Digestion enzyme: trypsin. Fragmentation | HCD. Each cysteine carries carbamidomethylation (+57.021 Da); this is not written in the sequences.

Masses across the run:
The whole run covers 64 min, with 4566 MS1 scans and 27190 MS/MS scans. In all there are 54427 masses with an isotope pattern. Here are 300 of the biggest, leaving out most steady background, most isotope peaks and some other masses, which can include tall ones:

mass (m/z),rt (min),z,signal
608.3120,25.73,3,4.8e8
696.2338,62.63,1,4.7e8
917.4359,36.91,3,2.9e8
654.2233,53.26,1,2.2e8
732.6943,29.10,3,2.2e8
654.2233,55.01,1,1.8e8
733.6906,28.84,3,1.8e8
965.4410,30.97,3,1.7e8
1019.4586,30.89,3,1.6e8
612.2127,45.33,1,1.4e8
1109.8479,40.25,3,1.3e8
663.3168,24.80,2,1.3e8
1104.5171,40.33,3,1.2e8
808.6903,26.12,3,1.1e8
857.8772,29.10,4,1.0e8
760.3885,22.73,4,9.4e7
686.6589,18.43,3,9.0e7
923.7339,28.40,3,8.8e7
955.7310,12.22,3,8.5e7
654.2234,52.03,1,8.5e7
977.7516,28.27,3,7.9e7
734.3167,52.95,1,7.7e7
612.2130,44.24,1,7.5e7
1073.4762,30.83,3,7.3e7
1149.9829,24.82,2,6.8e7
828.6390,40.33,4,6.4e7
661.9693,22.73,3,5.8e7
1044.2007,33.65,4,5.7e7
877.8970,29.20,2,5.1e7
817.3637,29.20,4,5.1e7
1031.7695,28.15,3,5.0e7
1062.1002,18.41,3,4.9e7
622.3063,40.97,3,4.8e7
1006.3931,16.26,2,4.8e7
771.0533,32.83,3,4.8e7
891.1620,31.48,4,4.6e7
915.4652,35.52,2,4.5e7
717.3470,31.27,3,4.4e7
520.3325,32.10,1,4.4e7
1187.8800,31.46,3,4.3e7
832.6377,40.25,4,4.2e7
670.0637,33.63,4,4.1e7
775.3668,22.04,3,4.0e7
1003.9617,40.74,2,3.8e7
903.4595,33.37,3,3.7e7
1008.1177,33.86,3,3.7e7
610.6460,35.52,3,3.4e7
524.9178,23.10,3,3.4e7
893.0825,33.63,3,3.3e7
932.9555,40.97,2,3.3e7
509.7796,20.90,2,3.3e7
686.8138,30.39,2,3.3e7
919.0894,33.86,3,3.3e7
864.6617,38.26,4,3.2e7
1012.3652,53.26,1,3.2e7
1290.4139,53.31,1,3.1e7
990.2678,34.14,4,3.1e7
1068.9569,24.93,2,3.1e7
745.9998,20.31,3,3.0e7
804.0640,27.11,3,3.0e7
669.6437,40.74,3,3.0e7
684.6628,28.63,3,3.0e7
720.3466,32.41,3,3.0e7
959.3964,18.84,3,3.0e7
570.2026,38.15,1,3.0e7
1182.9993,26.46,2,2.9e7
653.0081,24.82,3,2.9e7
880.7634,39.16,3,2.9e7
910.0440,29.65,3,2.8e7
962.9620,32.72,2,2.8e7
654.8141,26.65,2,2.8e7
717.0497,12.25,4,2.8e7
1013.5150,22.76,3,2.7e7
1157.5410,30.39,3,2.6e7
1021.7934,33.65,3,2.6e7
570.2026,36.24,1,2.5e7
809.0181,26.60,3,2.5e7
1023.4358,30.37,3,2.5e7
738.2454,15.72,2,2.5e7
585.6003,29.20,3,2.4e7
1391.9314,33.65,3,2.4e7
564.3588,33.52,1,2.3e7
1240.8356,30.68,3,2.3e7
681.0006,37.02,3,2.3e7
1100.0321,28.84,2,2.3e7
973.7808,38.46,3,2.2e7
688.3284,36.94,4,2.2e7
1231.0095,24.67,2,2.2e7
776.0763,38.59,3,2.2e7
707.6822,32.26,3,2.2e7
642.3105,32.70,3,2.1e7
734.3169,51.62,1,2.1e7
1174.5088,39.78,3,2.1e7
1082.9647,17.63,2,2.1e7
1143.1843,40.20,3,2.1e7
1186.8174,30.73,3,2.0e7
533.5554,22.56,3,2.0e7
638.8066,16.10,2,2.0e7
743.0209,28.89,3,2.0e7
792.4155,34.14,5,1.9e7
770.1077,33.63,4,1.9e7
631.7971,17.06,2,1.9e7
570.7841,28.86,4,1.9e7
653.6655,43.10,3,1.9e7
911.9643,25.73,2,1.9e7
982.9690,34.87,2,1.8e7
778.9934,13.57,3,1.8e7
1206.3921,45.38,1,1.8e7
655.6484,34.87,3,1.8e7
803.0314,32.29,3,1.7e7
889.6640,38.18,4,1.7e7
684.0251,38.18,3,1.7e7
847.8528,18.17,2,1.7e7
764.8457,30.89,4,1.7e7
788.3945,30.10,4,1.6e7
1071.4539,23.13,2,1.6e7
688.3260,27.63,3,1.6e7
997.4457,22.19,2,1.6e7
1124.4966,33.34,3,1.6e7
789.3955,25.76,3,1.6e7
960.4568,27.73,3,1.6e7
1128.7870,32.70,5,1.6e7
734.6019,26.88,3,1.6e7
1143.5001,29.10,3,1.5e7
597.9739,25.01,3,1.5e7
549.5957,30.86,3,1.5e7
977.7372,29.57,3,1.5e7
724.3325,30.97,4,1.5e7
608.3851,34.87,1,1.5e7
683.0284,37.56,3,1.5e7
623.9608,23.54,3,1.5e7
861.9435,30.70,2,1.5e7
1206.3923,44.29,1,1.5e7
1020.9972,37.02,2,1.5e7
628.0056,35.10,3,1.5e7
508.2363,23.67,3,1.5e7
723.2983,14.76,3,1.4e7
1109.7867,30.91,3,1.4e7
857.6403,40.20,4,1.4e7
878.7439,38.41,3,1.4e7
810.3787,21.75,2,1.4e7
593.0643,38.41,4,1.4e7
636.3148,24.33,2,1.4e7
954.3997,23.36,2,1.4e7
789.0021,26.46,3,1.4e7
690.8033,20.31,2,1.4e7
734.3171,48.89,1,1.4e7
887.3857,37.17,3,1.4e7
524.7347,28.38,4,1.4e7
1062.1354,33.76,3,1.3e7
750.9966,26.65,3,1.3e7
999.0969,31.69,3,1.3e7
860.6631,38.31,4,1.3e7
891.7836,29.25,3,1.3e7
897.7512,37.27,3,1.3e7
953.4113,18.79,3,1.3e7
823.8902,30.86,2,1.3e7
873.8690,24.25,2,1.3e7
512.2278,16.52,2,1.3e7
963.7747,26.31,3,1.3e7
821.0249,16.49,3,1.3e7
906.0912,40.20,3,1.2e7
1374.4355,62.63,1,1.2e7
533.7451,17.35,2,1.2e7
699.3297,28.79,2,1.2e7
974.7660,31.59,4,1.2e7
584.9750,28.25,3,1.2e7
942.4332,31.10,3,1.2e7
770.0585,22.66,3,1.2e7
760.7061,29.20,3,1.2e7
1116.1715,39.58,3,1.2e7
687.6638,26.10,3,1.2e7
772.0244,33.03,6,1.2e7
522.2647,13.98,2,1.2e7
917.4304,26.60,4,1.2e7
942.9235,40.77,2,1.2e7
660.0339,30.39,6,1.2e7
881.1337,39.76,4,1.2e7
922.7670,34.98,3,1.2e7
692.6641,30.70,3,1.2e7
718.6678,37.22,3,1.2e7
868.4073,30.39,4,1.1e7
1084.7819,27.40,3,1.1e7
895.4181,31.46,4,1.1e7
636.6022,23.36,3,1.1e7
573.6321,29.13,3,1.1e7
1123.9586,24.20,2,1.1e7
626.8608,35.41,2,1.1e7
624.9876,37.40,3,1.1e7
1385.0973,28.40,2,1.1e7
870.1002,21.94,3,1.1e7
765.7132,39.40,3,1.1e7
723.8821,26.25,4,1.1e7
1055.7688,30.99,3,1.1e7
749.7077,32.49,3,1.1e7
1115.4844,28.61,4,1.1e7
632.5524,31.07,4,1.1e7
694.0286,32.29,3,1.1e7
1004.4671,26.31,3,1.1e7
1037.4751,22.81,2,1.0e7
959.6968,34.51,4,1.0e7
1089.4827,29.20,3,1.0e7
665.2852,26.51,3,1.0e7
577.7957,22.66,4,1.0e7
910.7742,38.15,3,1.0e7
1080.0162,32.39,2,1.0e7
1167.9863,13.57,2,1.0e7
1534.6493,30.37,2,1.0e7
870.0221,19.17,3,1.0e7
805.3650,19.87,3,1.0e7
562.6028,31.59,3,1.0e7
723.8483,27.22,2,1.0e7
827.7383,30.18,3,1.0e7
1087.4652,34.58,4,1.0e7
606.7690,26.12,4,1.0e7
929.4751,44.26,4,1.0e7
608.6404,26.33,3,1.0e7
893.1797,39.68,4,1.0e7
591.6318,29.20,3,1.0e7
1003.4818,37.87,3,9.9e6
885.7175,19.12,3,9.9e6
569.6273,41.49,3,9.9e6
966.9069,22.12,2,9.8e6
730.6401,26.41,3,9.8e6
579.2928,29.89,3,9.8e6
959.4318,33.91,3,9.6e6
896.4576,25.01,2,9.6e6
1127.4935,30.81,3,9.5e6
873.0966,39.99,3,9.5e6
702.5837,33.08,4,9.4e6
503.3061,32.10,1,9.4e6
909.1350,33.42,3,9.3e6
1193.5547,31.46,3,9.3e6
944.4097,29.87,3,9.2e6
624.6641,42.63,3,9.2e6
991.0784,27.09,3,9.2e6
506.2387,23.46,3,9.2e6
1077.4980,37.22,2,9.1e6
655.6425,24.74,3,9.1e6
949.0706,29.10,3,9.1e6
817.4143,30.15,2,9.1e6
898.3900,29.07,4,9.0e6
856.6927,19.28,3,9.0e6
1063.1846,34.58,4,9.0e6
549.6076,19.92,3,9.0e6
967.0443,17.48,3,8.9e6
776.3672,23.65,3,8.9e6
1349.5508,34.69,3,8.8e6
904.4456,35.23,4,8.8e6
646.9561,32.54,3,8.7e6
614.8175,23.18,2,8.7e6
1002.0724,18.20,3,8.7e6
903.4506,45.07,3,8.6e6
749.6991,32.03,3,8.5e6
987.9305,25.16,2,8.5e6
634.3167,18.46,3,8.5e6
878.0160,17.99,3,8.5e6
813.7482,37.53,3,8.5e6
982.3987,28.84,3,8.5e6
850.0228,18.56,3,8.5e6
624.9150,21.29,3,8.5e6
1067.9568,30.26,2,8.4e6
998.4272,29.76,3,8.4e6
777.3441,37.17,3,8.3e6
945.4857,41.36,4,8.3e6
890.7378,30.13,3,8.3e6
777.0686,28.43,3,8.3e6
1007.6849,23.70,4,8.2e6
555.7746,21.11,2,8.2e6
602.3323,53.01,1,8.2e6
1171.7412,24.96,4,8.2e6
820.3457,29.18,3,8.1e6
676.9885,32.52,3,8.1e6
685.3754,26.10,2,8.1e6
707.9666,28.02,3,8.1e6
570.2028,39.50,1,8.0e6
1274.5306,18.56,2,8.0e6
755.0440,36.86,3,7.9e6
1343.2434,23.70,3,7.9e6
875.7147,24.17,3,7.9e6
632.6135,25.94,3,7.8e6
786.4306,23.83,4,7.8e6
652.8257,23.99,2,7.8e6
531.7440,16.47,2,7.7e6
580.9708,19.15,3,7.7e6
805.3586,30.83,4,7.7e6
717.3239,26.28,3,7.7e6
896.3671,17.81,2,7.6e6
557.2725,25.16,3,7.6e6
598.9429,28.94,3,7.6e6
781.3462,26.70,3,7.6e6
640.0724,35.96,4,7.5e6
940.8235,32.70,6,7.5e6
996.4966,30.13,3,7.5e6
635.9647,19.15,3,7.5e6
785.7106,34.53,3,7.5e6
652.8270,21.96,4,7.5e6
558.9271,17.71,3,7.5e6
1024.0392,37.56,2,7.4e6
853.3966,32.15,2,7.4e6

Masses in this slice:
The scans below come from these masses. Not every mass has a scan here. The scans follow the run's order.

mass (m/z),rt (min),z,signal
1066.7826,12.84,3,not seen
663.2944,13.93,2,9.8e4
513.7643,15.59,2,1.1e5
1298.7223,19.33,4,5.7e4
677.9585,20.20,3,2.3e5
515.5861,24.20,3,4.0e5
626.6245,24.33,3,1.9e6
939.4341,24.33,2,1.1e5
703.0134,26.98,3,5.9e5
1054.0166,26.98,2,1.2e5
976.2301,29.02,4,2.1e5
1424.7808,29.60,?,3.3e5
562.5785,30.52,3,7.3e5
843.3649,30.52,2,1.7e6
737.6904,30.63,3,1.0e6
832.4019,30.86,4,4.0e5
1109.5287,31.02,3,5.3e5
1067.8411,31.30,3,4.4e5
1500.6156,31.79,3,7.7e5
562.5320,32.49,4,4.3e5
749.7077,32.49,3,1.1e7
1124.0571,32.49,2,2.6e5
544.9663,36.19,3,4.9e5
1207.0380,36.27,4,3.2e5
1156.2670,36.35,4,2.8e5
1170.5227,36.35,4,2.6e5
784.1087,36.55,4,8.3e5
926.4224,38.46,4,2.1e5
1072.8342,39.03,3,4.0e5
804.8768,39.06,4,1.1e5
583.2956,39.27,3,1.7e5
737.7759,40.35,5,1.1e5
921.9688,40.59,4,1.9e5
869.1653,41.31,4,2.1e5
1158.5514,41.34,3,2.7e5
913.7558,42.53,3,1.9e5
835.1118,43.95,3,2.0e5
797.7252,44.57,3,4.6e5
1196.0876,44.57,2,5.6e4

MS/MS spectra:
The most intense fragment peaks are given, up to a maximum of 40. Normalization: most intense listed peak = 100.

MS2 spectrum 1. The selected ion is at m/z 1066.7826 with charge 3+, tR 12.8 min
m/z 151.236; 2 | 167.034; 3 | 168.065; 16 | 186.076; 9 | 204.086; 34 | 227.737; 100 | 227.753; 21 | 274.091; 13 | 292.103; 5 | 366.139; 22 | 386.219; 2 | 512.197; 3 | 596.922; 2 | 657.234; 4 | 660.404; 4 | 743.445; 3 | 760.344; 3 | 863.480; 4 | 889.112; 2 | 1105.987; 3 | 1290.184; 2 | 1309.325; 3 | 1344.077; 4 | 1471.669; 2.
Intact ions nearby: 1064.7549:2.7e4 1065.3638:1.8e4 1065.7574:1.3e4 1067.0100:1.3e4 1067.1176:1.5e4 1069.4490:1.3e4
Best match: no confident match

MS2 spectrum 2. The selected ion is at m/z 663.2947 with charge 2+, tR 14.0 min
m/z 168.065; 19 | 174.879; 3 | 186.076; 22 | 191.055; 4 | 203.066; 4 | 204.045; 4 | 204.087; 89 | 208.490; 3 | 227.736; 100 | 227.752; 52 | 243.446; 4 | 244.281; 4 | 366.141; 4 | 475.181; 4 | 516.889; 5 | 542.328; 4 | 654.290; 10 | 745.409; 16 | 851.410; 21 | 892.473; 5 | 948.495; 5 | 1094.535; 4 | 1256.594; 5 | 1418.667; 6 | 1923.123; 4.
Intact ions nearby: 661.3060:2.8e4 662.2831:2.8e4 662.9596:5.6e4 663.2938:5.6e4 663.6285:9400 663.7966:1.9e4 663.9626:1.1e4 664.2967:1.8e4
Best match: SDGNTPSASTSSSK
Assignment confidence: toss-up, 60%
Fragment assignments:
203.066 b2
475.181 b5
654.290 precursor-H2O^2
851.410 y9

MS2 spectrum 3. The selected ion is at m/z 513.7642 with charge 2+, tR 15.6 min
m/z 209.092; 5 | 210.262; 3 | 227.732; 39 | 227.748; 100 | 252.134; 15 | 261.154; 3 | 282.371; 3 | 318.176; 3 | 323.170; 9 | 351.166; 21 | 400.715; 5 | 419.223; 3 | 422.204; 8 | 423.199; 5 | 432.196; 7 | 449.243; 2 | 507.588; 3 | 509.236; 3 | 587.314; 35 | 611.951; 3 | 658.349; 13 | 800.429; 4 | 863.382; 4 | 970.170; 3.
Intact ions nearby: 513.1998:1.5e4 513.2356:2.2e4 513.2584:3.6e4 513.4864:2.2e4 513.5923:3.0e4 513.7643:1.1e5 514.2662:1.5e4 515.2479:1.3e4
Best match: EPAAAPATGNK
Assignment confidence: near certain, 99%
Fragment assignments:
209.092 b2-H2O
261.154 y2
318.176 y3
351.166 b4-H2O
400.715 y9^2
419.223 y4
422.204 b5-H2O
449.243 y10^2
587.314 y6
658.349 y7
800.429 y9
863.382 b10-NH3

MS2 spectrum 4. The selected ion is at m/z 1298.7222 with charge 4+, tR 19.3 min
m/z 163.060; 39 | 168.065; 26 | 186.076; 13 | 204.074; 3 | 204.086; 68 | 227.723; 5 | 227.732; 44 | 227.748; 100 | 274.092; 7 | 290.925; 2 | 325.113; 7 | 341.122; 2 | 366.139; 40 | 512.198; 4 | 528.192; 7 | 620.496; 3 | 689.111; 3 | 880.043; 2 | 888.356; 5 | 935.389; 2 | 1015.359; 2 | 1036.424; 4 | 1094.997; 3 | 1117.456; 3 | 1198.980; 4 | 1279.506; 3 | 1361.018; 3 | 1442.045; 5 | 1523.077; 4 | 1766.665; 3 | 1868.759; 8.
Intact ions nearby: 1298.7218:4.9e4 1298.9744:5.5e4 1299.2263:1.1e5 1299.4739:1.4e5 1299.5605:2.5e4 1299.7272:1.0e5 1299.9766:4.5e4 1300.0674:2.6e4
Best match: no confident match

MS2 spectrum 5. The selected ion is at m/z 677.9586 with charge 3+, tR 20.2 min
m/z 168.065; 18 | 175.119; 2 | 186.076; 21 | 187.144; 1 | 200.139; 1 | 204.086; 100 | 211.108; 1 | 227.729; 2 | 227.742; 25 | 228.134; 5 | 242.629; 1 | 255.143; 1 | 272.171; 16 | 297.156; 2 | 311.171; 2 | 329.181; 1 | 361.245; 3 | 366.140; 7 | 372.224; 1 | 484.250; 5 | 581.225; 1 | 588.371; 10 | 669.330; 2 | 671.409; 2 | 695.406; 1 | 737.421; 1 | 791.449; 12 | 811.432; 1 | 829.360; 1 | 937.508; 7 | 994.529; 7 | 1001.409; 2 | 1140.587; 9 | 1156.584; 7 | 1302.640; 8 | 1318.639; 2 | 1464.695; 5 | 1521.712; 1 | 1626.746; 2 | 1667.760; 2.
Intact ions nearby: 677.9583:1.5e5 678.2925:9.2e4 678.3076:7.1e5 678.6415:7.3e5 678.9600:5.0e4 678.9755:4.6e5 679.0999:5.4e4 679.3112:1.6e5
Best match: VQSVAGNSQCGDCGQPDPR
Assignment confidence: very likely, 90%
Fragment assignments:
175.119 y1
200.139 a2
211.108 b2-NH3
228.134 b2
242.629 y4^2
255.143 y2-NH3
272.171 y2
297.156 b3-H2O
484.250 y4
581.225 y10^2
669.330 y6
829.360 y7
1001.409 y9

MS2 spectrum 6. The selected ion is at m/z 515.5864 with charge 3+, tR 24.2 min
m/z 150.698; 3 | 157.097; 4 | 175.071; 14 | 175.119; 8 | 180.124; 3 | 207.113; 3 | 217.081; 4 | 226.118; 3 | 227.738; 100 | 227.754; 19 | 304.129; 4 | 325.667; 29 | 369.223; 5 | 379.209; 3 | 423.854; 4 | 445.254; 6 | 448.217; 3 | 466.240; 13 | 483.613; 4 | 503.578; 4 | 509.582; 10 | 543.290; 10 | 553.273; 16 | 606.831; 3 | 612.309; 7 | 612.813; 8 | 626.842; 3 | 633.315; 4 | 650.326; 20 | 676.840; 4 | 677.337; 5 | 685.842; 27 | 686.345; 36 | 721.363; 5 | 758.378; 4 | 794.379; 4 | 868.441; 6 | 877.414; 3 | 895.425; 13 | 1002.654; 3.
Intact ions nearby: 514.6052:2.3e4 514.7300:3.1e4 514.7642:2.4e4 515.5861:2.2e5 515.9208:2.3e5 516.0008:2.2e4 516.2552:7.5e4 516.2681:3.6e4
Best match: SSFSRVSGSPSSGFR
Assignment confidence: near certain, 99%
Fragment assignments:
175.071 b2
175.119 y1
304.129 b3-H2O
325.667 y6^2
379.209 y3
448.217 b9^2
466.240 y4
509.582 precursor-H2O^3
553.273 y5
612.309 y12^2
612.813 y12^2 iso1
650.326 y6
676.840 y13-H2O^2
677.337 y13-NH3^2
685.842 y13^2
686.345 y13^2 iso1
794.379 y8
877.414 b9-H2O
895.425 b9

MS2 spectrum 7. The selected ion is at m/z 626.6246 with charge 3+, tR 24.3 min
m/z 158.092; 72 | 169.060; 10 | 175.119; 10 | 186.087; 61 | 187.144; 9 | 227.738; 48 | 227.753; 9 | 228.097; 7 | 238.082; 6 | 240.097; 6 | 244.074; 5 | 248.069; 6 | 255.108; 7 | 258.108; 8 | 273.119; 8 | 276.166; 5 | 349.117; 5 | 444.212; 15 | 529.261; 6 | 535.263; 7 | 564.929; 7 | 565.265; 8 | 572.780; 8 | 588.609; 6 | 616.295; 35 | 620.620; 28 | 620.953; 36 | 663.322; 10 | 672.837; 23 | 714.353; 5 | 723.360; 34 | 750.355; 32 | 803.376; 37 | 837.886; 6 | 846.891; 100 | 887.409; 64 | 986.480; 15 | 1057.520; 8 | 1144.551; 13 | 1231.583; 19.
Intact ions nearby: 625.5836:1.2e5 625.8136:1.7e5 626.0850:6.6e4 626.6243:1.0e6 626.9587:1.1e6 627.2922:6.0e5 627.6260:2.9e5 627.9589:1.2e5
Best match: NASCTLSSAVHSQCVTR
Assignment confidence: near certain, 99%
Fragment assignments:
158.092 a2
169.060 b2-NH3
175.119 y1
186.087 b2
248.069 int. SC
255.108 b3-H2O
273.119 b3
276.166 y2
349.117 int. SCT
444.212 y7^2
529.261 y9^2
535.263 y4
564.929 y15^3
565.265 y15^3 iso1
572.780 y10^2
588.609 y16^3
616.295 y11^2
620.620 precursor-H2O^3
620.953 precursor-NH3^3
663.322 y5
672.837 y12^2
714.353 y13-H2O^2
723.360 y13^2
750.355 y6
803.376 y14^2
837.886 y15-H2O^2
846.891 y15^2
887.409 y7
986.480 y8
1057.520 y9
1144.551 y10
1231.583 y11

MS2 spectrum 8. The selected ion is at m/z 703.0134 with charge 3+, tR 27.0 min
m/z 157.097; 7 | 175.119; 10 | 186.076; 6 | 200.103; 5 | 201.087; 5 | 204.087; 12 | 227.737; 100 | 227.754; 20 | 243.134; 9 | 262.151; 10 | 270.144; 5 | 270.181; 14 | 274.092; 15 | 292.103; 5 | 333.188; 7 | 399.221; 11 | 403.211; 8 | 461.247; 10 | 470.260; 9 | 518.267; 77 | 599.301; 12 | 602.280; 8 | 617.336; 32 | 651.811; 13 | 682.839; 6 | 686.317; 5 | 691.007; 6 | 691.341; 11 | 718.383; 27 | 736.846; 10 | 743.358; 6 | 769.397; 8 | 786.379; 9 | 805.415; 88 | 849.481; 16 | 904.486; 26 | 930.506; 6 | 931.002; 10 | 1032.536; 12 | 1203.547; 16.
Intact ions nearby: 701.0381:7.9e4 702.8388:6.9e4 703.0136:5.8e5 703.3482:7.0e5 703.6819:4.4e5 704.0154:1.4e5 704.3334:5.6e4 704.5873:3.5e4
Best match: GVLEAEGSSSSAQVSTVGQASR
Assignment confidence: near certain, 99%
Fragment assignments:
157.097 b2
175.119 y1
200.103 int. AQ
201.087 int. EA
243.134 int. LE
262.151 y2
270.181 b3
333.188 y3
399.221 b4
403.211 y8^2
461.247 y4
470.260 b5
518.267 y5
599.301 b6
617.336 y6
682.839 y14^2
718.383 y7
743.358 b8
805.415 y8
904.486 y9
1032.536 y10
1203.547 b13

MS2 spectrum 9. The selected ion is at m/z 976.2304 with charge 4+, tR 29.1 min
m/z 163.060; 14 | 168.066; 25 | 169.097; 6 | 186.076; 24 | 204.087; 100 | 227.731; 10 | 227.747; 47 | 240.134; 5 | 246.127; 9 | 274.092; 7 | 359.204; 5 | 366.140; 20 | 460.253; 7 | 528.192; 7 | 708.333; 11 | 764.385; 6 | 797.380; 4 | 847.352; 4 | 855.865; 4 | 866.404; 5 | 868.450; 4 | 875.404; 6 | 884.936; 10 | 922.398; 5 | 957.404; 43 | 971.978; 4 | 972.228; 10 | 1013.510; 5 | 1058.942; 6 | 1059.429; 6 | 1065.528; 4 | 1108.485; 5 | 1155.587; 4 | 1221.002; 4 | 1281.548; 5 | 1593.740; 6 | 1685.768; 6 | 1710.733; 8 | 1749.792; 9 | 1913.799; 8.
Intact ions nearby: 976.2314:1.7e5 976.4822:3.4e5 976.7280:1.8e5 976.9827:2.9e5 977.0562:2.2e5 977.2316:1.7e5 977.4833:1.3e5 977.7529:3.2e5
Best match: TKPMASVTNAHTASTQAAPAAVTTPTLSSNQGTPTS[Phospho]PVK
Assignment confidence: toss-up, 50%
Fragment assignments:
708.333 y6
797.380 y15^2
866.404 y8
884.936 b18^2
971.978 precursor-NH3^4
972.228 precursor-NH3^4 iso1
1065.528 b33^3
1593.740 y15

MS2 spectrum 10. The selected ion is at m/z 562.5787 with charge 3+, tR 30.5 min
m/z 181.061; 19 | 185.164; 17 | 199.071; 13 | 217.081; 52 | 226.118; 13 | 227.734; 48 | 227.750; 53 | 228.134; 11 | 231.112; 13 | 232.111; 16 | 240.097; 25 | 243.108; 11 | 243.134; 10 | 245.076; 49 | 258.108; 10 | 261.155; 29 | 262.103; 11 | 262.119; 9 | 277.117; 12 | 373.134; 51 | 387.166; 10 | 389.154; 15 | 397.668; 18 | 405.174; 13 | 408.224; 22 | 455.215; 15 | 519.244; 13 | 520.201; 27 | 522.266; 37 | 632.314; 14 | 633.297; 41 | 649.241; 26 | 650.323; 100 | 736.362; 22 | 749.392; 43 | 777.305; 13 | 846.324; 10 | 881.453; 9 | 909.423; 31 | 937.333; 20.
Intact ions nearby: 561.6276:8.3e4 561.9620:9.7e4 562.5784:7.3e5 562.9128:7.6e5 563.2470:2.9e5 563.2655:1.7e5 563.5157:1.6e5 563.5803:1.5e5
Best match: DEQFEQCVQNFNK
Assignment confidence: near certain, 99%
Fragment assignments:
217.081 a2
228.134 int. VQ
240.097 int. EQ-H2O
243.108 int. QN
245.076 b2
258.108 int. EQ
261.155 y2
262.119 int. NF
277.117 int. FE
373.134 b3
387.166 int. EQF-H2O
405.174 int. EQF
408.224 y3
455.215 y7^2
519.244 y8^2
520.201 b4
522.266 y4
633.297 y5-NH3
649.241 b5
650.323 y5
749.392 y6
777.305 b6
909.423 y7
937.333 b7

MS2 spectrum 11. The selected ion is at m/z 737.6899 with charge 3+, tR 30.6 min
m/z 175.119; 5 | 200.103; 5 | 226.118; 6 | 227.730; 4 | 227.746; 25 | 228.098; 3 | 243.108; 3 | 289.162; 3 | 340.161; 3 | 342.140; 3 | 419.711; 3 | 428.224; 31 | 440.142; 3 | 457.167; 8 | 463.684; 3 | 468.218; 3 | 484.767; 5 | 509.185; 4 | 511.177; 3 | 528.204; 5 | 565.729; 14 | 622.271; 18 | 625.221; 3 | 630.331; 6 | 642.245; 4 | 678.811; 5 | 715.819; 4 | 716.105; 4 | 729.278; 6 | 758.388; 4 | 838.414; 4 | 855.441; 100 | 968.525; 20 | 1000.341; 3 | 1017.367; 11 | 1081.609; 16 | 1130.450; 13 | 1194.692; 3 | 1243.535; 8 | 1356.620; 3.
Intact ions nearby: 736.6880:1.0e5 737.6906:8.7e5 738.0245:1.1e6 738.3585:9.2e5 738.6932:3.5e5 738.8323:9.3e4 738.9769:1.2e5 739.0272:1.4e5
Best match: FEDPEHM[Oxidation]KNVIALAFDYR
Assignment confidence: long shot, 20%
Not ruled out: FEDP[Oxidation]EHMKNVIALAFDYR (long shot, 10%)
These differ only in where the modification sits.
Fragment assignments (top candidate):
175.119 y1
419.711 y7-NH3^2
428.224 y7^2
484.767 y8^2
622.271 b10^2
678.811 b11^2
838.414 y7-NH3
855.441 y7
968.525 y8
1243.535 b10
1356.620 b11

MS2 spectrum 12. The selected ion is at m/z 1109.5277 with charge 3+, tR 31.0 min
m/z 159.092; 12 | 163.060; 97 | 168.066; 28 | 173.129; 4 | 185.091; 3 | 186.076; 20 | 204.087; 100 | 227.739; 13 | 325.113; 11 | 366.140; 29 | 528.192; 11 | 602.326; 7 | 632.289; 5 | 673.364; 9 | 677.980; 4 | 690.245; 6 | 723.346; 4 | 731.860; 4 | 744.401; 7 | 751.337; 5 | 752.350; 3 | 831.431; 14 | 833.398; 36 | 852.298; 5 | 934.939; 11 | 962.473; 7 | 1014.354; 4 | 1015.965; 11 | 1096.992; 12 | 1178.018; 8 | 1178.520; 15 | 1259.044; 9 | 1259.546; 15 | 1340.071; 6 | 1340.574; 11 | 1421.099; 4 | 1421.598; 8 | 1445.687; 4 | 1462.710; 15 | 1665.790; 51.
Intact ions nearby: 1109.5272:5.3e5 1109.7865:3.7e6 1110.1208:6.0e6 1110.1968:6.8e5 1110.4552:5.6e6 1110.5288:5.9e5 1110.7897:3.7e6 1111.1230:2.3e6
Best match: not identified

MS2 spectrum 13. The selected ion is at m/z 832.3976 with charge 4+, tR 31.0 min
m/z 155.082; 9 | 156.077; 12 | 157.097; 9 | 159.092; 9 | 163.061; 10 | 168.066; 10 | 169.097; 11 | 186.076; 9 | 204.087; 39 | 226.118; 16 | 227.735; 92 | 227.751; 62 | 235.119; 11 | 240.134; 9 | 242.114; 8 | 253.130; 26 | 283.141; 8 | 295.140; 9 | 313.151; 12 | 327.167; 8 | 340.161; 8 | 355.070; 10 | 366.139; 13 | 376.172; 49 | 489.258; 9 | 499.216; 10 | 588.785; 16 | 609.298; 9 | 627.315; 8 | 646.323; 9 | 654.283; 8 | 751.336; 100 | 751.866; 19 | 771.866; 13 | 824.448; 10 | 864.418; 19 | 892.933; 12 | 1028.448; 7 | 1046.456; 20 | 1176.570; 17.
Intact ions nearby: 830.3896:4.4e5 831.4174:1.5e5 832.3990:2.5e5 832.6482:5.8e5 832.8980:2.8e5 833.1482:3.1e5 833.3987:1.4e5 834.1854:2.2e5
Best match: GSPGSIQGTTCPGTQLGPQPAASPSQLPADQSPH
Assignment confidence: very likely, 90%
Fragment assignments:
155.082 int. PG
156.077 y1
169.097 int. PA
226.118 int. PQ
235.119 y2-H2O
240.134 int. PAA
242.114 b3
253.130 y2
283.141 int. GPQ
295.140 int. PSQ-H2O
313.151 int. PSQ
327.167 int. PAAS
340.161 y3
376.172 y7^2
499.216 int. PADQS
588.785 y11^2
609.298 b7-H2O
627.315 b7
654.283 y6
751.336 y7
751.866 y15^2
864.418 y8
892.933 y18^2
1028.448 b11-H2O
1046.456 b11
1176.570 y11

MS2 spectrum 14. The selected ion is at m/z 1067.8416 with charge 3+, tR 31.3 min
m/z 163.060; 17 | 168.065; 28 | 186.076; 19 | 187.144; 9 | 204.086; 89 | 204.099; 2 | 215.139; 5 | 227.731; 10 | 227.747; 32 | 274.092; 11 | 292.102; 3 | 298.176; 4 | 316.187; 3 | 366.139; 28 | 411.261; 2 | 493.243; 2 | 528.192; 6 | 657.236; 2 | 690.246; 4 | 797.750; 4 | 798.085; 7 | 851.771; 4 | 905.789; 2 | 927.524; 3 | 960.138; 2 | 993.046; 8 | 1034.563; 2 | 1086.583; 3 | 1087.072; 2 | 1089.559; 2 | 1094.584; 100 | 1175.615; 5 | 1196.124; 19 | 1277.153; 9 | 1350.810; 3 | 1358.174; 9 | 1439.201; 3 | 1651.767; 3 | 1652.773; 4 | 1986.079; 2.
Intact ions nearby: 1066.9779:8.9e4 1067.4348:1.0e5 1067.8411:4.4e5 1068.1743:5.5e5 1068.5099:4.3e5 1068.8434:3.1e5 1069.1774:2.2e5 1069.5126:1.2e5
Best match: TLTLVENRPIQLNCSVK with an N-glycan of about 1216 Da, composition not settled
Assignment confidence: very likely, 90%
Fragment assignments:
168.065 ox HexNAc-2H2O
186.076 ox HexNAc-H2O
187.144 a2
204.086 ox HexNAc
215.139 b2
298.176 b3-H2O
316.187 b3
366.139 ox HexHexNAc
411.261 b4-H2O
493.243 y4
528.192 ox Hex2HexNAc
797.750 Y2^3
798.085 Y2^3 iso1
851.771 Y3^3
905.789 Y4^3
927.524 b8
993.046 Y0^2
1094.584 Y1^2
1196.124 Y2^2
1277.153 Y3^2
1358.174 Y4^2
1439.201 Y5^2

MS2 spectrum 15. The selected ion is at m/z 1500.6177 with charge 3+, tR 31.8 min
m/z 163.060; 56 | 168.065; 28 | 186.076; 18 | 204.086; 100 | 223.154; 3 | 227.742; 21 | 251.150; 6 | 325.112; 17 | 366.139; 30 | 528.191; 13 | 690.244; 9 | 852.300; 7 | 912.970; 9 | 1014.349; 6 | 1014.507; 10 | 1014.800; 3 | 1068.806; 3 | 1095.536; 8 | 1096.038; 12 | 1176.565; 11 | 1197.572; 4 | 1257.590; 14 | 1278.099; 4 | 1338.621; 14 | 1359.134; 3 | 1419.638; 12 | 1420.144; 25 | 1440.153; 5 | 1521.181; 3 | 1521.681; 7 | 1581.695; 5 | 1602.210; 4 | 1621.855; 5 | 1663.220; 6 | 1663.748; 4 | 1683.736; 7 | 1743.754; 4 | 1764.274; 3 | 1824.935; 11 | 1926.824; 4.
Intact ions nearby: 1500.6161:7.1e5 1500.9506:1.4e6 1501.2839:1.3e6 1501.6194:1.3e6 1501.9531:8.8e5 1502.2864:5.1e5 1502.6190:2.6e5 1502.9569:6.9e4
Best match: unidentified

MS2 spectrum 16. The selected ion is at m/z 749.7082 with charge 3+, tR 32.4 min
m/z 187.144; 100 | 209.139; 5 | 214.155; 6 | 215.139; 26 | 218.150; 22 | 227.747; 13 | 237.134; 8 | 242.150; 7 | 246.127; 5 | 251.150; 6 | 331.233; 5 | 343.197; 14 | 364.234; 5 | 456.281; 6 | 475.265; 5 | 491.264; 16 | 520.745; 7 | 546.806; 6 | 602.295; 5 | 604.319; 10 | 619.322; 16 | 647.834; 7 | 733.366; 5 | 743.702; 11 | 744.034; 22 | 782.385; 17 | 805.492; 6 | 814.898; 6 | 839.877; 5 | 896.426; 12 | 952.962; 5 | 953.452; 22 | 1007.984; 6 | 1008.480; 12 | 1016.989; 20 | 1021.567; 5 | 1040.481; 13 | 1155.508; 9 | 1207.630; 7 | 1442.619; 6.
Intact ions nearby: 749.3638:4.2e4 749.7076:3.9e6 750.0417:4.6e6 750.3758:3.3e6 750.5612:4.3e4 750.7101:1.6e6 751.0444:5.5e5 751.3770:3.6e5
Best match: TLQIIHVSEADSGNYQCIAK
Assignment confidence: near certain, 99%
Fragment assignments:
187.144 a2
209.139 int. HV-CO
214.155 int. LQ-CO
215.139 b2
218.150 y2
237.134 int. HV
242.150 int. LQ
251.150 int. IH
331.233 y3
343.197 b3
364.234 int. IIH
456.281 b4
491.264 y4
520.745 y9^2
546.806 b10^2
602.295 y5-NH3
604.319 b11^2
619.322 y5
647.834 b12^2
733.366 b14^2
743.702 precursor-H2O^3
744.034 precursor-NH3^3
782.385 y6
805.492 b7
814.898 b15^2
839.877 y15^2
896.426 y7
952.962 y17^2
953.452 y8
1007.984 y18-H2O^2
1008.480 y18-NH3^2
1016.989 y18^2
1021.567 b9
1040.481 y9
1155.508 y10
1207.630 b11
1442.619 y13

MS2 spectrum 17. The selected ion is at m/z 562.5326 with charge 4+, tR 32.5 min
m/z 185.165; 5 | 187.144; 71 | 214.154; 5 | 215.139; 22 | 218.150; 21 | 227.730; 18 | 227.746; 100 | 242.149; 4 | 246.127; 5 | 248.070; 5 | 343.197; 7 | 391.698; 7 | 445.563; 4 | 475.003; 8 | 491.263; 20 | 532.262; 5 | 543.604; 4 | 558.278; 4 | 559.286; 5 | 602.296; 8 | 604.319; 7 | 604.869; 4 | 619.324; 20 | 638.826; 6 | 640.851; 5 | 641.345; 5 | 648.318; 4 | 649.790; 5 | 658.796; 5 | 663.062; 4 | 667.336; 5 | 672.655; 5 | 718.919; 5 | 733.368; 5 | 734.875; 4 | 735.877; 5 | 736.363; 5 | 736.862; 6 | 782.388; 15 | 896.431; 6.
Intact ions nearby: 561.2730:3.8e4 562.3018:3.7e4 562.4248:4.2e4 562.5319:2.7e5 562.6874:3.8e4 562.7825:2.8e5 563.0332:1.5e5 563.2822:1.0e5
Same neutral mass as scan 16, in a different charge state and at about the same time. Recurring here: that scan's b3, b11^2, b14^2, y2, y4, y5, y6 and y7.
Best match: TLQIIHVSEADSGNYQCIAK
Assignment confidence: very likely, 90%
Fragment assignments:
187.144 a2
214.154 int. LQ-CO
215.139 b2
218.150 y2
242.149 int. LQ
343.197 b3
391.698 y6^2
491.263 y4
558.278 precursor-NH3^4
602.296 y5-NH3
604.319 b11^2
619.324 y5
638.826 b12-H2O^2
667.336 b13-H2O^2
733.368 b14^2
782.388 y6
896.431 y7

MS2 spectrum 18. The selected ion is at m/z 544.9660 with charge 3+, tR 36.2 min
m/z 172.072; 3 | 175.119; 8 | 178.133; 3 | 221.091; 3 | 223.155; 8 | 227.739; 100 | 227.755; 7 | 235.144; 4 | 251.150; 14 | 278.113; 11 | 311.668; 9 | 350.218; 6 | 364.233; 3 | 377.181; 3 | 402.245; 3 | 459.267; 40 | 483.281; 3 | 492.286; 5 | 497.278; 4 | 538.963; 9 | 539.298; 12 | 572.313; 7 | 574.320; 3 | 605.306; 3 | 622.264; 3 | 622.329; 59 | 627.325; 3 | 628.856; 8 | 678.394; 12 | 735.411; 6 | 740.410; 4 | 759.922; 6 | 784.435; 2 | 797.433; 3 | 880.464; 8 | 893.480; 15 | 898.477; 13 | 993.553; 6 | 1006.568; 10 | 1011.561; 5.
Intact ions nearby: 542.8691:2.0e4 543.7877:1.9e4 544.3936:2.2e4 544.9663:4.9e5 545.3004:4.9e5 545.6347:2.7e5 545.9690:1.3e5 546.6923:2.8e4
Best match: GGYVLHIGTIYGNLR
Assignment confidence: near certain, 99%
Fragment assignments:
172.072 int. GN
175.119 y1
221.091 int. GY
223.155 int. LH-CO
251.150 int. LH
278.113 b3
311.668 y5^2
350.218 int. VLH
364.233 int. LHI
377.181 b4
402.245 y3
459.267 y4
497.278 b10-H2O^2
538.963 precursor-H2O^3
539.298 precursor-H2O^3 iso1
572.313 y10^2
605.306 y5-NH3
622.329 y5
627.325 b6
628.856 y11^2
678.394 y12^2
735.411 y6
740.410 b7
759.922 y13^2
797.433 b8
880.464 b9-H2O
893.480 y8
898.477 b9
993.553 b10-H2O
1006.568 y9
1011.561 b10

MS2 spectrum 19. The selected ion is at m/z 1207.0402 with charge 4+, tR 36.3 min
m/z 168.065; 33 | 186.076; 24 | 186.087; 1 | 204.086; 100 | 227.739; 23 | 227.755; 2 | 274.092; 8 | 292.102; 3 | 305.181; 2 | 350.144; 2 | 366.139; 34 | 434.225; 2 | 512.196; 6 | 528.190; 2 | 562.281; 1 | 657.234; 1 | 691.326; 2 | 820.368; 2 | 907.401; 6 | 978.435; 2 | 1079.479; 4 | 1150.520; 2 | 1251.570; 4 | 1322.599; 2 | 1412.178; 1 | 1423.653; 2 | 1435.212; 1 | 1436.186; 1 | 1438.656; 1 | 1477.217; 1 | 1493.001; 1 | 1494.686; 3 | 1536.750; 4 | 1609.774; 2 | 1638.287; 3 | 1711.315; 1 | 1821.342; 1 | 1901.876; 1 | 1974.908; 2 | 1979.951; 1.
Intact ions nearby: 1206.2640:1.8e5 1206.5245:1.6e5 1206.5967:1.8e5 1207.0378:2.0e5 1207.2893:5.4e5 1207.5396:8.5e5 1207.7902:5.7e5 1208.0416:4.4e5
Best match: LHPNVTLDGESLVATATATASEEQEGTK, glycosylated (about 1956 Da of glycan, composition uncertain)
Assignment confidence: very likely, 90%
Fragment assignments:
168.065 ox HexNAc-2H2O
186.076 ox HexNAc-H2O
204.086 ox HexNAc
305.181 y3
366.139 ox HexHexNAc
434.225 y4
512.196 ox HexHexNAcFuc
528.190 ox Hex2HexNAc
562.281 y5
691.326 y6
820.368 y7
907.401 y8
978.435 y9
1079.479 y10
1150.520 y11
1251.570 y12
1322.599 y13
1423.653 y14
1435.212 Y0^2
1494.686 y15
1536.750 Y1^2
1609.774 Y1+Fuc^2
1638.287 Y2^2
1711.315 Y2+Fuc^2
1979.951 y20

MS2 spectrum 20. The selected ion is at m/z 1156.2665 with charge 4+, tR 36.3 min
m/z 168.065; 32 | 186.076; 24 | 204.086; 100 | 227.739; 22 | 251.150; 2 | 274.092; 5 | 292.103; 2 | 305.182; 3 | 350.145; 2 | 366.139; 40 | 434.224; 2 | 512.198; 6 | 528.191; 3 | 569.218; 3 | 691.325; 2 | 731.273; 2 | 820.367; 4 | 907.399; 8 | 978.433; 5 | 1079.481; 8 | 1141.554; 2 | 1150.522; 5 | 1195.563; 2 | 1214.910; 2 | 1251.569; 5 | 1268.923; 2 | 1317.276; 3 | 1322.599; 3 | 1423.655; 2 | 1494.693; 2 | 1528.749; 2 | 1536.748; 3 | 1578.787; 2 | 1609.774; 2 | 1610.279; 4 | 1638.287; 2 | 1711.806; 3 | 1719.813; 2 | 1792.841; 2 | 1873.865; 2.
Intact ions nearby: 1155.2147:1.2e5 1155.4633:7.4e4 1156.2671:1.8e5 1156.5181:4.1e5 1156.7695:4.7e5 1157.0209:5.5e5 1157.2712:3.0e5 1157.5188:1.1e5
Best match: LHPNVTLDGESLVATATATASEEQEGTK, glycosylated (about 1753 Da of glycan, composition uncertain)
Assignment confidence: very likely, 90%
Fragment assignments:
168.065 ox HexNAc-2H2O
186.076 ox HexNAc-H2O
204.086 ox HexNAc
251.150 b2
305.182 y3
366.139 ox HexHexNAc
434.224 y4
512.198 ox HexHexNAcFuc
528.191 ox Hex2HexNAc
691.325 y6
820.367 y7
907.399 y8
978.433 y9
1079.481 y10
1150.522 y11
1251.569 y12
1322.599 y13
1423.655 y14
1494.693 y15
1536.748 Y1^2
1609.774 Y1+Fuc^2
1610.279 Y1+Fuc^2 iso1
1638.287 Y2^2

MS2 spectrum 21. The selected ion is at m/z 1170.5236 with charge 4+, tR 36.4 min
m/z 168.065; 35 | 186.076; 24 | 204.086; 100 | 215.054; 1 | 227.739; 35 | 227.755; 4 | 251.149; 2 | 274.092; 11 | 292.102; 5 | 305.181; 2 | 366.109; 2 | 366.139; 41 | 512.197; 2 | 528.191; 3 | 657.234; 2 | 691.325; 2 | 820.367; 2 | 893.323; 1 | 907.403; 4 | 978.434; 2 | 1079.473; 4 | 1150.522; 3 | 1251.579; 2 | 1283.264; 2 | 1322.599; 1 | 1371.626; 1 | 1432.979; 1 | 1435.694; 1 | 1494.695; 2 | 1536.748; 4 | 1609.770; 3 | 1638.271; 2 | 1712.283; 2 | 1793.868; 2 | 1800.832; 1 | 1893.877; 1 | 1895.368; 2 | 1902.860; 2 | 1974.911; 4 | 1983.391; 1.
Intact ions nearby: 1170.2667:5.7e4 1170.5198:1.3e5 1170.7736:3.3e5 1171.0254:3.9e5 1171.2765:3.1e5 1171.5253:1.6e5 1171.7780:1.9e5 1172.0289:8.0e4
Best match: LHPNVTLDGESLVATATATASEEQEGTK with an N-glycan of about 1810 Da, composition not settled
Assignment confidence: very likely, 90%
Fragment assignments:
168.065 ox HexNAc-2H2O
186.076 ox HexNAc-H2O
204.086 ox HexNAc
251.149 b2
305.181 y3
366.139 ox HexHexNAc
512.197 ox HexHexNAcFuc
528.191 ox Hex2HexNAc
691.325 y6
820.367 y7
907.403 y8
978.434 y9
1079.473 y10
1150.522 y11
1251.579 y12
1322.599 y13
1494.695 y15
1536.748 Y1^2
1609.770 Y1+Fuc^2
1638.271 Y2^2
1793.868 y18

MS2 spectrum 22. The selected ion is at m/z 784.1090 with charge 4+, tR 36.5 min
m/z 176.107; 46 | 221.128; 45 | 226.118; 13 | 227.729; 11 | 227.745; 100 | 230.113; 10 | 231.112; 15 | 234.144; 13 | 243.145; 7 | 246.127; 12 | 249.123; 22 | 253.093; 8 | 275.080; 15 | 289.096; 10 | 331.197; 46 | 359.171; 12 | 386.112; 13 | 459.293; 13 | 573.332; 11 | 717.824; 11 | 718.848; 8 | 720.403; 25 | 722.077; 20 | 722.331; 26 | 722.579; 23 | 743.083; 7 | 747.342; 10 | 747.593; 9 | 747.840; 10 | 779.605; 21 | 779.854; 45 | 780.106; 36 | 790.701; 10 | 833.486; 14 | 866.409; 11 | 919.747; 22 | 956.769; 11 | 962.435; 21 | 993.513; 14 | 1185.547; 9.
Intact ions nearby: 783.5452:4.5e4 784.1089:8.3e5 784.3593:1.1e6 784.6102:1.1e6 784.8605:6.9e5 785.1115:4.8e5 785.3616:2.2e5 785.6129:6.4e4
Best match: FTQCNIEEYHDFLNSGGGACLFNKPSK
Assignment confidence: very likely, 90%
Fragment assignments:
221.128 a2
230.113 int. TQ
231.112 b2-H2O
234.144 y2
243.145 int. NK
249.123 b2
253.093 int. HD
275.080 int. CN
289.096 int. QC
331.197 y3
359.171 b3-H2O
459.293 y4
573.332 y5
718.848 y14^2
720.403 y6
722.077 y25^4
722.331 y25^4 iso1
722.579 y25^4 iso2
747.342 y26^4
747.593 y26^4 iso1
747.840 y26^4 iso2
779.605 precursor-H2O^4
779.854 precursor-NH3^4
780.106 precursor-NH3^4 iso1
790.701 y21^3
833.486 y7
866.409 y23^3
919.747 y24^3
962.435 y25^3
993.513 y8
1185.547 y21^2

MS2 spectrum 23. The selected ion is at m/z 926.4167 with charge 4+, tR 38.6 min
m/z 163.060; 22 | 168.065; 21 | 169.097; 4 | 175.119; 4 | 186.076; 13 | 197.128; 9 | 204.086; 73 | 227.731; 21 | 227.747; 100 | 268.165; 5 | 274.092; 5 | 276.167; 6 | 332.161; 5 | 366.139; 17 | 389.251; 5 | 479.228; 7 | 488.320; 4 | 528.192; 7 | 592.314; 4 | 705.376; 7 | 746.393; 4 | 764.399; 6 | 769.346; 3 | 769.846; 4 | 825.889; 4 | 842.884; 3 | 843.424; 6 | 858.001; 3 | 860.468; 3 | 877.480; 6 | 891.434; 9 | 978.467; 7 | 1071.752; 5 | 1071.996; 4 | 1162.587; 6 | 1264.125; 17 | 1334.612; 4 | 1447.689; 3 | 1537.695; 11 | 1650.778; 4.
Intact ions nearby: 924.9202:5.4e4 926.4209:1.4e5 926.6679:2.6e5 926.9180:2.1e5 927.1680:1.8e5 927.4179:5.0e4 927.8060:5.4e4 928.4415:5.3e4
Best match: ITAPAYFILGGNQSGEGCVITR plus an N-glycan near 1378 Da; its composition is open
Assignment confidence: very likely, 90%
Fragment assignments:
168.065 ox HexNAc-2H2O
169.097 int. AP
175.119 y1
186.076 ox HexNAc-H2O
197.128 b2-H2O
204.086 ox HexNAc
268.165 b3-H2O
276.167 y2
332.161 int. PAY
366.139 ox HexHexNAc
389.251 y3
479.228 int. PAYF
488.320 y4
528.192 ox Hex2HexNAc
592.314 int. PAYFI
705.376 y6
746.393 b7-H2O
764.399 b7
877.480 b8
891.434 y8
978.467 y9
1162.587 Y0^2
1264.125 Y1^2
1334.612 y13
1447.689 y14

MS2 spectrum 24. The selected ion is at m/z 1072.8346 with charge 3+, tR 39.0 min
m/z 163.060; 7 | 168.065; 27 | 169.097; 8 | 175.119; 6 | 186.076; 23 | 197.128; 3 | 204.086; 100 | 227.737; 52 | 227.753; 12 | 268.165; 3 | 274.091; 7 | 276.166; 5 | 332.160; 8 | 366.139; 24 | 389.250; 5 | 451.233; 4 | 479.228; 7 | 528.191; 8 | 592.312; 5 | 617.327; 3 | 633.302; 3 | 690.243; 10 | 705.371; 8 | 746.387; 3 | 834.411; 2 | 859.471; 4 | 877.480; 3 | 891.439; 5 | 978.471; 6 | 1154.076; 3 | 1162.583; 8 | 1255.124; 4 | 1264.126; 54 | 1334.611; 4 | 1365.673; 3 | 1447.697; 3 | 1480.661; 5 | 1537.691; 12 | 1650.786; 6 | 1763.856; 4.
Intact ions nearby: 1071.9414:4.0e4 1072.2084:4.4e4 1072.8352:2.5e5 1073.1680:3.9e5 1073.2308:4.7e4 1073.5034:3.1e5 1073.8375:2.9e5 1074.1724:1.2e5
Best match: ITAPAYFILGGNQSGEGCVITR with an N-glycan of about 892 Da, composition not settled
Assignment confidence: very likely, 90%
Fragment assignments:
168.065 ox HexNAc-2H2O
169.097 int. AP
175.119 y1
186.076 ox HexNAc-H2O
197.128 b2-H2O
204.086 ox HexNAc
268.165 b3-H2O
276.166 y2
332.160 int. PAY
366.139 ox HexHexNAc
389.250 y3
479.228 int. PAYF
528.191 ox Hex2HexNAc
592.312 int. PAYFI
617.327 b6
705.371 y6
746.387 b7-H2O
834.411 y7
859.471 b8-H2O
877.480 b8
891.439 y8
978.471 y9
1162.583 Y0^2
1264.126 Y1^2
1334.611 y13
1365.673 Y2^2
1447.697 y14

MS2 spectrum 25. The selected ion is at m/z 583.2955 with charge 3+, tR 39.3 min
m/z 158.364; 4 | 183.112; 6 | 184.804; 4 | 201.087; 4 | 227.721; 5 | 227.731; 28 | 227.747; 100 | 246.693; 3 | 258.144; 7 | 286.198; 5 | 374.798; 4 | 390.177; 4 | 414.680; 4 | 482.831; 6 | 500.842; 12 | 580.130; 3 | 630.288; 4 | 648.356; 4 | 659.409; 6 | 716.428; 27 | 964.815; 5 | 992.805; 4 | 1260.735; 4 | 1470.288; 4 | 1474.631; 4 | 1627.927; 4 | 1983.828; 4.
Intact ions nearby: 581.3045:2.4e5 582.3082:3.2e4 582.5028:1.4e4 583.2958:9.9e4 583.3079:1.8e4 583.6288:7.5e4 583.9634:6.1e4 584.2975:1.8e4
Best match: QVAEMAECIGSALIQK
Assignment confidence: toss-up, 60%
Fragment assignments:
258.144 y2-NH3
630.288 b6
659.409 y6
716.428 y7

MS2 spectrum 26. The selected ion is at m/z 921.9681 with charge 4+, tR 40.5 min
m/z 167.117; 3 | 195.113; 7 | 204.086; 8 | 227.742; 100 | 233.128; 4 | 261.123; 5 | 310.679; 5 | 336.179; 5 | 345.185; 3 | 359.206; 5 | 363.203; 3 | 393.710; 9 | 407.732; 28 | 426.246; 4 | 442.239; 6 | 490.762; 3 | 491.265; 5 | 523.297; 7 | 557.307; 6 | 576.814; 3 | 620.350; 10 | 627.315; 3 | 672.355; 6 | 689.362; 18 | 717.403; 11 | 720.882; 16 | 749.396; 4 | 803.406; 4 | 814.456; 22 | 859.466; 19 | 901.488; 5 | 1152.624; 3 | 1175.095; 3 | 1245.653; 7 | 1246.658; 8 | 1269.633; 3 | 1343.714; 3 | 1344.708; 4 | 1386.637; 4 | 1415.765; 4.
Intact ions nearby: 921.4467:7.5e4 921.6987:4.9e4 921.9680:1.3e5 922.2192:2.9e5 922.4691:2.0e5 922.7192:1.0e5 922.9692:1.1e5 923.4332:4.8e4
Best match: GIPPPPQTAPPPPPAPYYFDSGPPPTFSPPPPPPGR
Assignment confidence: very likely, 90%
Fragment assignments:
167.117 int. PP-CO
195.113 int. PP
233.128 int. PY-CO
261.123 int. PY
310.679 y6^2
359.206 y7^2
363.203 int. APPP
407.732 y8^2
426.246 y4
442.239 y9-H2O^2
523.297 y5
557.307 int. PPPPPA
620.350 y6
627.315 int. PPPTFS
672.355 y13^2
717.403 y7
720.882 y14^2
749.396 y15^2
814.456 y8
859.466 b9
901.488 y9
1246.658 y12
1343.714 y13
1344.708 y13 iso1
1415.765 b15

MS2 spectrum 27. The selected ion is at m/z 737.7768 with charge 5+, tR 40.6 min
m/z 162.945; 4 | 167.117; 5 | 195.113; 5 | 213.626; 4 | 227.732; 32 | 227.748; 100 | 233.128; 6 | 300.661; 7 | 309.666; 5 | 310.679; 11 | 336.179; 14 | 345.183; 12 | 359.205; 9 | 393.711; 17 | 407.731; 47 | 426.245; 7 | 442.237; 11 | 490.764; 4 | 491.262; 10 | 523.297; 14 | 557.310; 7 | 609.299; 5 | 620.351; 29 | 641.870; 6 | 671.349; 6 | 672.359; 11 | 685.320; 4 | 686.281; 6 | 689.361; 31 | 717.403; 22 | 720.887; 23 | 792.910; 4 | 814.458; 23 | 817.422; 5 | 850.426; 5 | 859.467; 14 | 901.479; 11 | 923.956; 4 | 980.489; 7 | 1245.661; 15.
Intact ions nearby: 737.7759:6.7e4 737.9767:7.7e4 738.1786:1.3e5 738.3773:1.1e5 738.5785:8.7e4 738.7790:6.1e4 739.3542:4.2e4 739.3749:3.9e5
The same neutral mass as scan 26, in a different charge state and at about the same time. Shared peaks include scan 26's y6^2, y7, y7^2, y8, y8^2, y9, y13^2 and y14^2.
Best match: GIPPPPQTAPPPPPAPYYFDSGPPPTFSPPPPPPGR
Assignment confidence: very likely, 90%
Fragment assignments:
167.117 int. PP-CO
195.113 int. PP
213.626 y4^2
310.679 y6^2
359.205 y7^2
407.731 y8^2
426.245 y4
523.297 y5
557.310 int. PPPPPA
620.351 y6
672.359 y13^2
686.281 int. PYYFD
717.403 y7
720.887 y14^2
792.910 y16^2
814.458 y8
850.426 y17^2
859.467 b9
901.479 y9
923.956 y18^2

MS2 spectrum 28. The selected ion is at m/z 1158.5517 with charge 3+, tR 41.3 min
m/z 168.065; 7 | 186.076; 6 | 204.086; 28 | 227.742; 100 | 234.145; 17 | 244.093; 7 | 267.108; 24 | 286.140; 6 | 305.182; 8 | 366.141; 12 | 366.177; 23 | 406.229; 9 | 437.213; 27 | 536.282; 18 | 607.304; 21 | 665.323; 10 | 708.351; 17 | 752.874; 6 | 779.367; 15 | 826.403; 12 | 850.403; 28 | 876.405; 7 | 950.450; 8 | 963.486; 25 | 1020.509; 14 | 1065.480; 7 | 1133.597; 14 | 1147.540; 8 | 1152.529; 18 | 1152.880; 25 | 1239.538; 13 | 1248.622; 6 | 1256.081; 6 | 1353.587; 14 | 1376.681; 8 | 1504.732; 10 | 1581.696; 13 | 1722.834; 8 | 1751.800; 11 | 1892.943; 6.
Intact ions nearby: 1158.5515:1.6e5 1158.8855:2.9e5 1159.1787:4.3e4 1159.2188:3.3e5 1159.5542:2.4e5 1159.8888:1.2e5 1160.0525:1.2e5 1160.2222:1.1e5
Best match: [Acetyl]-SHVAVENALGLDQQFAGLDLNSSDNQTGGSTASK
Assignment confidence: near certain, 99%
Fragment assignments:
234.145 y2
244.093 int. EN
267.108 b2
286.140 int. GLD
305.182 y3
366.177 b3
406.229 y4
437.213 b4
536.282 b5
607.304 y7
665.323 b6
708.351 y8
752.874 b14^2
779.367 b7
826.403 b15^2
850.403 b8
876.405 y18^2
950.450 y10
963.486 b9
1020.509 b10
1065.480 y11
1133.597 b11
1152.880 precursor-NH3^3
1239.538 y13
1248.622 b12
1256.081 y25^2
1353.587 y14
1376.681 b13
1504.732 b14
1581.696 y16
1722.834 b16
1751.800 y18
1892.943 b18

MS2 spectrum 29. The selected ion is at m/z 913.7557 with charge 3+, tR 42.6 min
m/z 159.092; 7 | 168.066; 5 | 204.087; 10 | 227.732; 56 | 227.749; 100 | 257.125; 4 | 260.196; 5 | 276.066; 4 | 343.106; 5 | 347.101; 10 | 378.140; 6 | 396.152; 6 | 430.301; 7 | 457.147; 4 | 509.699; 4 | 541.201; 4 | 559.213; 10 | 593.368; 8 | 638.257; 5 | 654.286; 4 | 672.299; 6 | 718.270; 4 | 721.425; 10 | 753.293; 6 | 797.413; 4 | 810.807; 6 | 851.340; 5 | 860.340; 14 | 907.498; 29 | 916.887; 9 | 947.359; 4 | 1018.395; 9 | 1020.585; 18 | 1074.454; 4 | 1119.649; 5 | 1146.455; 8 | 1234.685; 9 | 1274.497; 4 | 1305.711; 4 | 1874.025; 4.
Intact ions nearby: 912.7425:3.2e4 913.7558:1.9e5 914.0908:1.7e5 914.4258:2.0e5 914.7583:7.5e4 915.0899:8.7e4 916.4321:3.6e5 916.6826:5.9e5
Best match: EEHYLCDAQQCADVIWQYGLLK
Assignment confidence: near certain, 99%
Fragment assignments:
159.092 imm. W
257.125 int. QQ
260.196 y2
276.066 int. CD
347.101 int. CDA
378.140 b3-H2O
396.152 b3
430.301 y4
509.699 b8^2
541.201 b4-H2O
559.213 b4
593.368 y5
654.286 b5-H2O
672.299 b5
721.425 y6
753.293 b12^2
797.413 y13^2
810.807 b13^2
851.340 b14-H2O^2
860.340 b14^2
907.498 y7
916.887 b15^2
947.359 b7
1018.395 b8
1020.585 y8
1119.649 y9
1146.455 b9
1234.685 y10
1274.497 b10
1305.711 y11

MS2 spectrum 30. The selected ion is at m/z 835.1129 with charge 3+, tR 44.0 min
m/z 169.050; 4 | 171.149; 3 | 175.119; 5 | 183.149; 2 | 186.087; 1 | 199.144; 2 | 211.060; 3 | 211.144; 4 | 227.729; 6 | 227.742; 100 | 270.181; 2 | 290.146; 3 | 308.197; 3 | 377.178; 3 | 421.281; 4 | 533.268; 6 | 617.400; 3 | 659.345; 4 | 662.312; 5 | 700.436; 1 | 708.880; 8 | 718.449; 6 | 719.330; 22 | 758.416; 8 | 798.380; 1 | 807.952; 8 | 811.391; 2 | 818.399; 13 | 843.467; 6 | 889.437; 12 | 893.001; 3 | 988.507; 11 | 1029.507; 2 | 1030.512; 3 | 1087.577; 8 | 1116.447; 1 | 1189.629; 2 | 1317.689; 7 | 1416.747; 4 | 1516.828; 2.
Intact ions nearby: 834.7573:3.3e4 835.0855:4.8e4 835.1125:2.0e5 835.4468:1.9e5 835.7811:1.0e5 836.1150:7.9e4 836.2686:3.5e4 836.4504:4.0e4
Best match: LPPLPVTPGMEGAGVVVAVGEGVSDR
Assignment confidence: near certain, 98%
Fragment assignments:
171.149 int. VV-CO
175.119 y1
183.149 a2
186.087 int. GAG
199.144 int. VV
211.144 b2
270.181 int. VVA
290.146 y2
308.197 b3
377.178 y3
421.281 b4
533.268 y5
617.400 b6
662.312 y6
700.436 b7-H2O
718.449 b7
719.330 y7
818.399 y8
889.437 y9
988.507 y10
1087.577 y11
1189.629 b12
1317.689 b14
1416.747 b15

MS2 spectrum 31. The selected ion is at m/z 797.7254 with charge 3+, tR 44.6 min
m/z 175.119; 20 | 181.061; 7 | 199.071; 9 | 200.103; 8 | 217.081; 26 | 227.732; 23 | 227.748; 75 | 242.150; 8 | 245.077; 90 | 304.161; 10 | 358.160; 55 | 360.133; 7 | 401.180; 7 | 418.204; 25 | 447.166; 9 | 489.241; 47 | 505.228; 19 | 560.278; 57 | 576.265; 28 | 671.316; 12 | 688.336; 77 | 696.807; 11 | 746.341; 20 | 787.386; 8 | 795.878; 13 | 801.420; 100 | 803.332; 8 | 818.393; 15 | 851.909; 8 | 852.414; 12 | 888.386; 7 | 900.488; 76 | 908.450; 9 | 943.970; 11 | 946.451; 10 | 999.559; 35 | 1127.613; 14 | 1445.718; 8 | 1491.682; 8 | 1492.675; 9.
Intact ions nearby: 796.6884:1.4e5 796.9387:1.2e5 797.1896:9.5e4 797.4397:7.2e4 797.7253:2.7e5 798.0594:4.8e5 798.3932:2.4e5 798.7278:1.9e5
Best match: DELFALEQSCAQVVLQAANER
Assignment confidence: near certain, 99%
Fragment assignments:
175.119 y1
200.103 int. AQ
217.081 a2
242.150 int. LQ
245.077 b2
304.161 y2
358.160 b3
360.133 int. CAQ
401.180 y3-NH3
418.204 y3
447.166 int. QSCA
489.241 y4
505.228 b4
560.278 y5
576.265 b5
671.316 y6-NH3
688.336 y6
787.386 y14^2
801.420 y7
818.393 b7
851.909 y15^2
852.414 y15^2 iso1
900.488 y8
908.450 y16^2
943.970 y17^2
946.451 b8
999.559 y9
1127.613 y10
1445.718 y13
1491.682 b13
1492.675 b13 iso1

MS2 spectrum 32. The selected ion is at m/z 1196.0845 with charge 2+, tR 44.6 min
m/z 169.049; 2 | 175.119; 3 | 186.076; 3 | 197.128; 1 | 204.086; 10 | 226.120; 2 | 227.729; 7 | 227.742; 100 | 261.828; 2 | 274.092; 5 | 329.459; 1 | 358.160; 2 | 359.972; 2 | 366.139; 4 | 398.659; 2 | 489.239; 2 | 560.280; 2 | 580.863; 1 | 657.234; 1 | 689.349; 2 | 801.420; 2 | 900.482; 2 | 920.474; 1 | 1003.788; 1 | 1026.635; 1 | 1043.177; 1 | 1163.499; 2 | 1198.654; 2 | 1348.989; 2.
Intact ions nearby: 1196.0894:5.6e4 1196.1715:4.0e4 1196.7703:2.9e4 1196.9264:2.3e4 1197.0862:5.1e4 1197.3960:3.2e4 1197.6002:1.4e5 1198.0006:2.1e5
The same neutral mass as scan 31, in a different charge state and at about the same time. Recurring here: scan 31's b3, y1, y4, y5, y7 and y8.
Best match: DELFALEQSCAQVVLQAANER
Assignment confidence: very likely, 90%
Fragment assignments:
175.119 y1
358.160 b3
489.239 y4
560.280 y5
689.349 b6
801.420 y7
900.482 y8
1198.654 y11

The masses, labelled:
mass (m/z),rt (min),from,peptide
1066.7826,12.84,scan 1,no label
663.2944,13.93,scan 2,SDGNTPSASTSSSK (uncertain)
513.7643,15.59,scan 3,EPAAAPATGNK
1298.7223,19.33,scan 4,no label
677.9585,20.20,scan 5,VQSVAGNSQCGDCGQPDPR
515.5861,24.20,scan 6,SSFSRVSGSPSSGFR
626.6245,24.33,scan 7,NASCTLSSAVHSQCVTR
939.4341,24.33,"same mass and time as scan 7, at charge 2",NASCTLSSAVHSQCVTR
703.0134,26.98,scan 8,GVLEAEGSSSSAQVSTVGQASR
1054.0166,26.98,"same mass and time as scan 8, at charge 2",GVLEAEGSSSSAQVSTVGQASR
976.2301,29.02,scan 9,TKPMASVTNAHTASTQAAPAAVTTPTLSSNQGTPTS[Phospho]PVK (uncertain)
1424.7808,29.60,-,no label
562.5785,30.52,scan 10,DEQFEQCVQNFNK
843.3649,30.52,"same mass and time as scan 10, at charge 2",DEQFEQCVQNFNK
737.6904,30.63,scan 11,FEDPEHM[Oxidation]KNVIALAFDYR (only a guess)
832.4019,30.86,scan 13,GSPGSIQGTTCPGTQLGPQPAASPSQLPADQSPH
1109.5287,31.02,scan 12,no label
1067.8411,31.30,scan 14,"TLTLVENRPIQLNCSVK with an N-glycan of about 1216 Da, composition not settled"
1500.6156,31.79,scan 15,no label
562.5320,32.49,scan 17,TLQIIHVSEADSGNYQCIAK
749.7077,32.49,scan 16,TLQIIHVSEADSGNYQCIAK
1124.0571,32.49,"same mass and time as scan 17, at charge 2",TLQIIHVSEADSGNYQCIAK
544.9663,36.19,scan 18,GGYVLHIGTIYGNLR
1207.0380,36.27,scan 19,LHPNVTLDGESLVATATATASEEQEGTK plus an N-glycan near 1956 Da; its composition is open
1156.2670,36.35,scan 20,"LHPNVTLDGESLVATATATASEEQEGTK, glycosylated (about 1753 Da of glycan, composition uncertain)"
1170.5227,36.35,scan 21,"LHPNVTLDGESLVATATATASEEQEGTK with an N-glycan of about 1810 Da, composition not settled"
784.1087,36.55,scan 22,FTQCNIEEYHDFLNSGGGACLFNKPSK
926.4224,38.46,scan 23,"ITAPAYFILGGNQSGEGCVITR with an N-glycan of about 1378 Da, composition not settled"
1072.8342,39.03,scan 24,ITAPAYFILGGNQSGEGCVITR plus an N-glycan near 892 Da; its composition is open
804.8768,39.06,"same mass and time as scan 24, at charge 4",ITAPAYFILGGNQSGEGCVITR carrying about 892 Da of N-glycan of unsettled composition
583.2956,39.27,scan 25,QVAEMAECIGSALIQK (uncertain)
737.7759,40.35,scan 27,GIPPPPQTAPPPPPAPYYFDSGPPPTFSPPPPPPGR
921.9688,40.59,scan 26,GIPPPPQTAPPPPPAPYYFDSGPPPTFSPPPPPPGR
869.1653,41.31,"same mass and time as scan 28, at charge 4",[Acetyl]-SHVAVENALGLDQQFAGLDLNSSDNQTGGSTASK
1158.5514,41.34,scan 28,[Acetyl]-SHVAVENALGLDQQFAGLDLNSSDNQTGGSTASK
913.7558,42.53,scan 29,EEHYLCDAQQCADVIWQYGLLK
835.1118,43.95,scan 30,LPPLPVTPGMEGAGVVVAVGEGVSDR
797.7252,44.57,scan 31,DELFALEQSCAQVVLQAANER
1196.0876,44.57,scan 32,DELFALEQSCAQVVLQAANER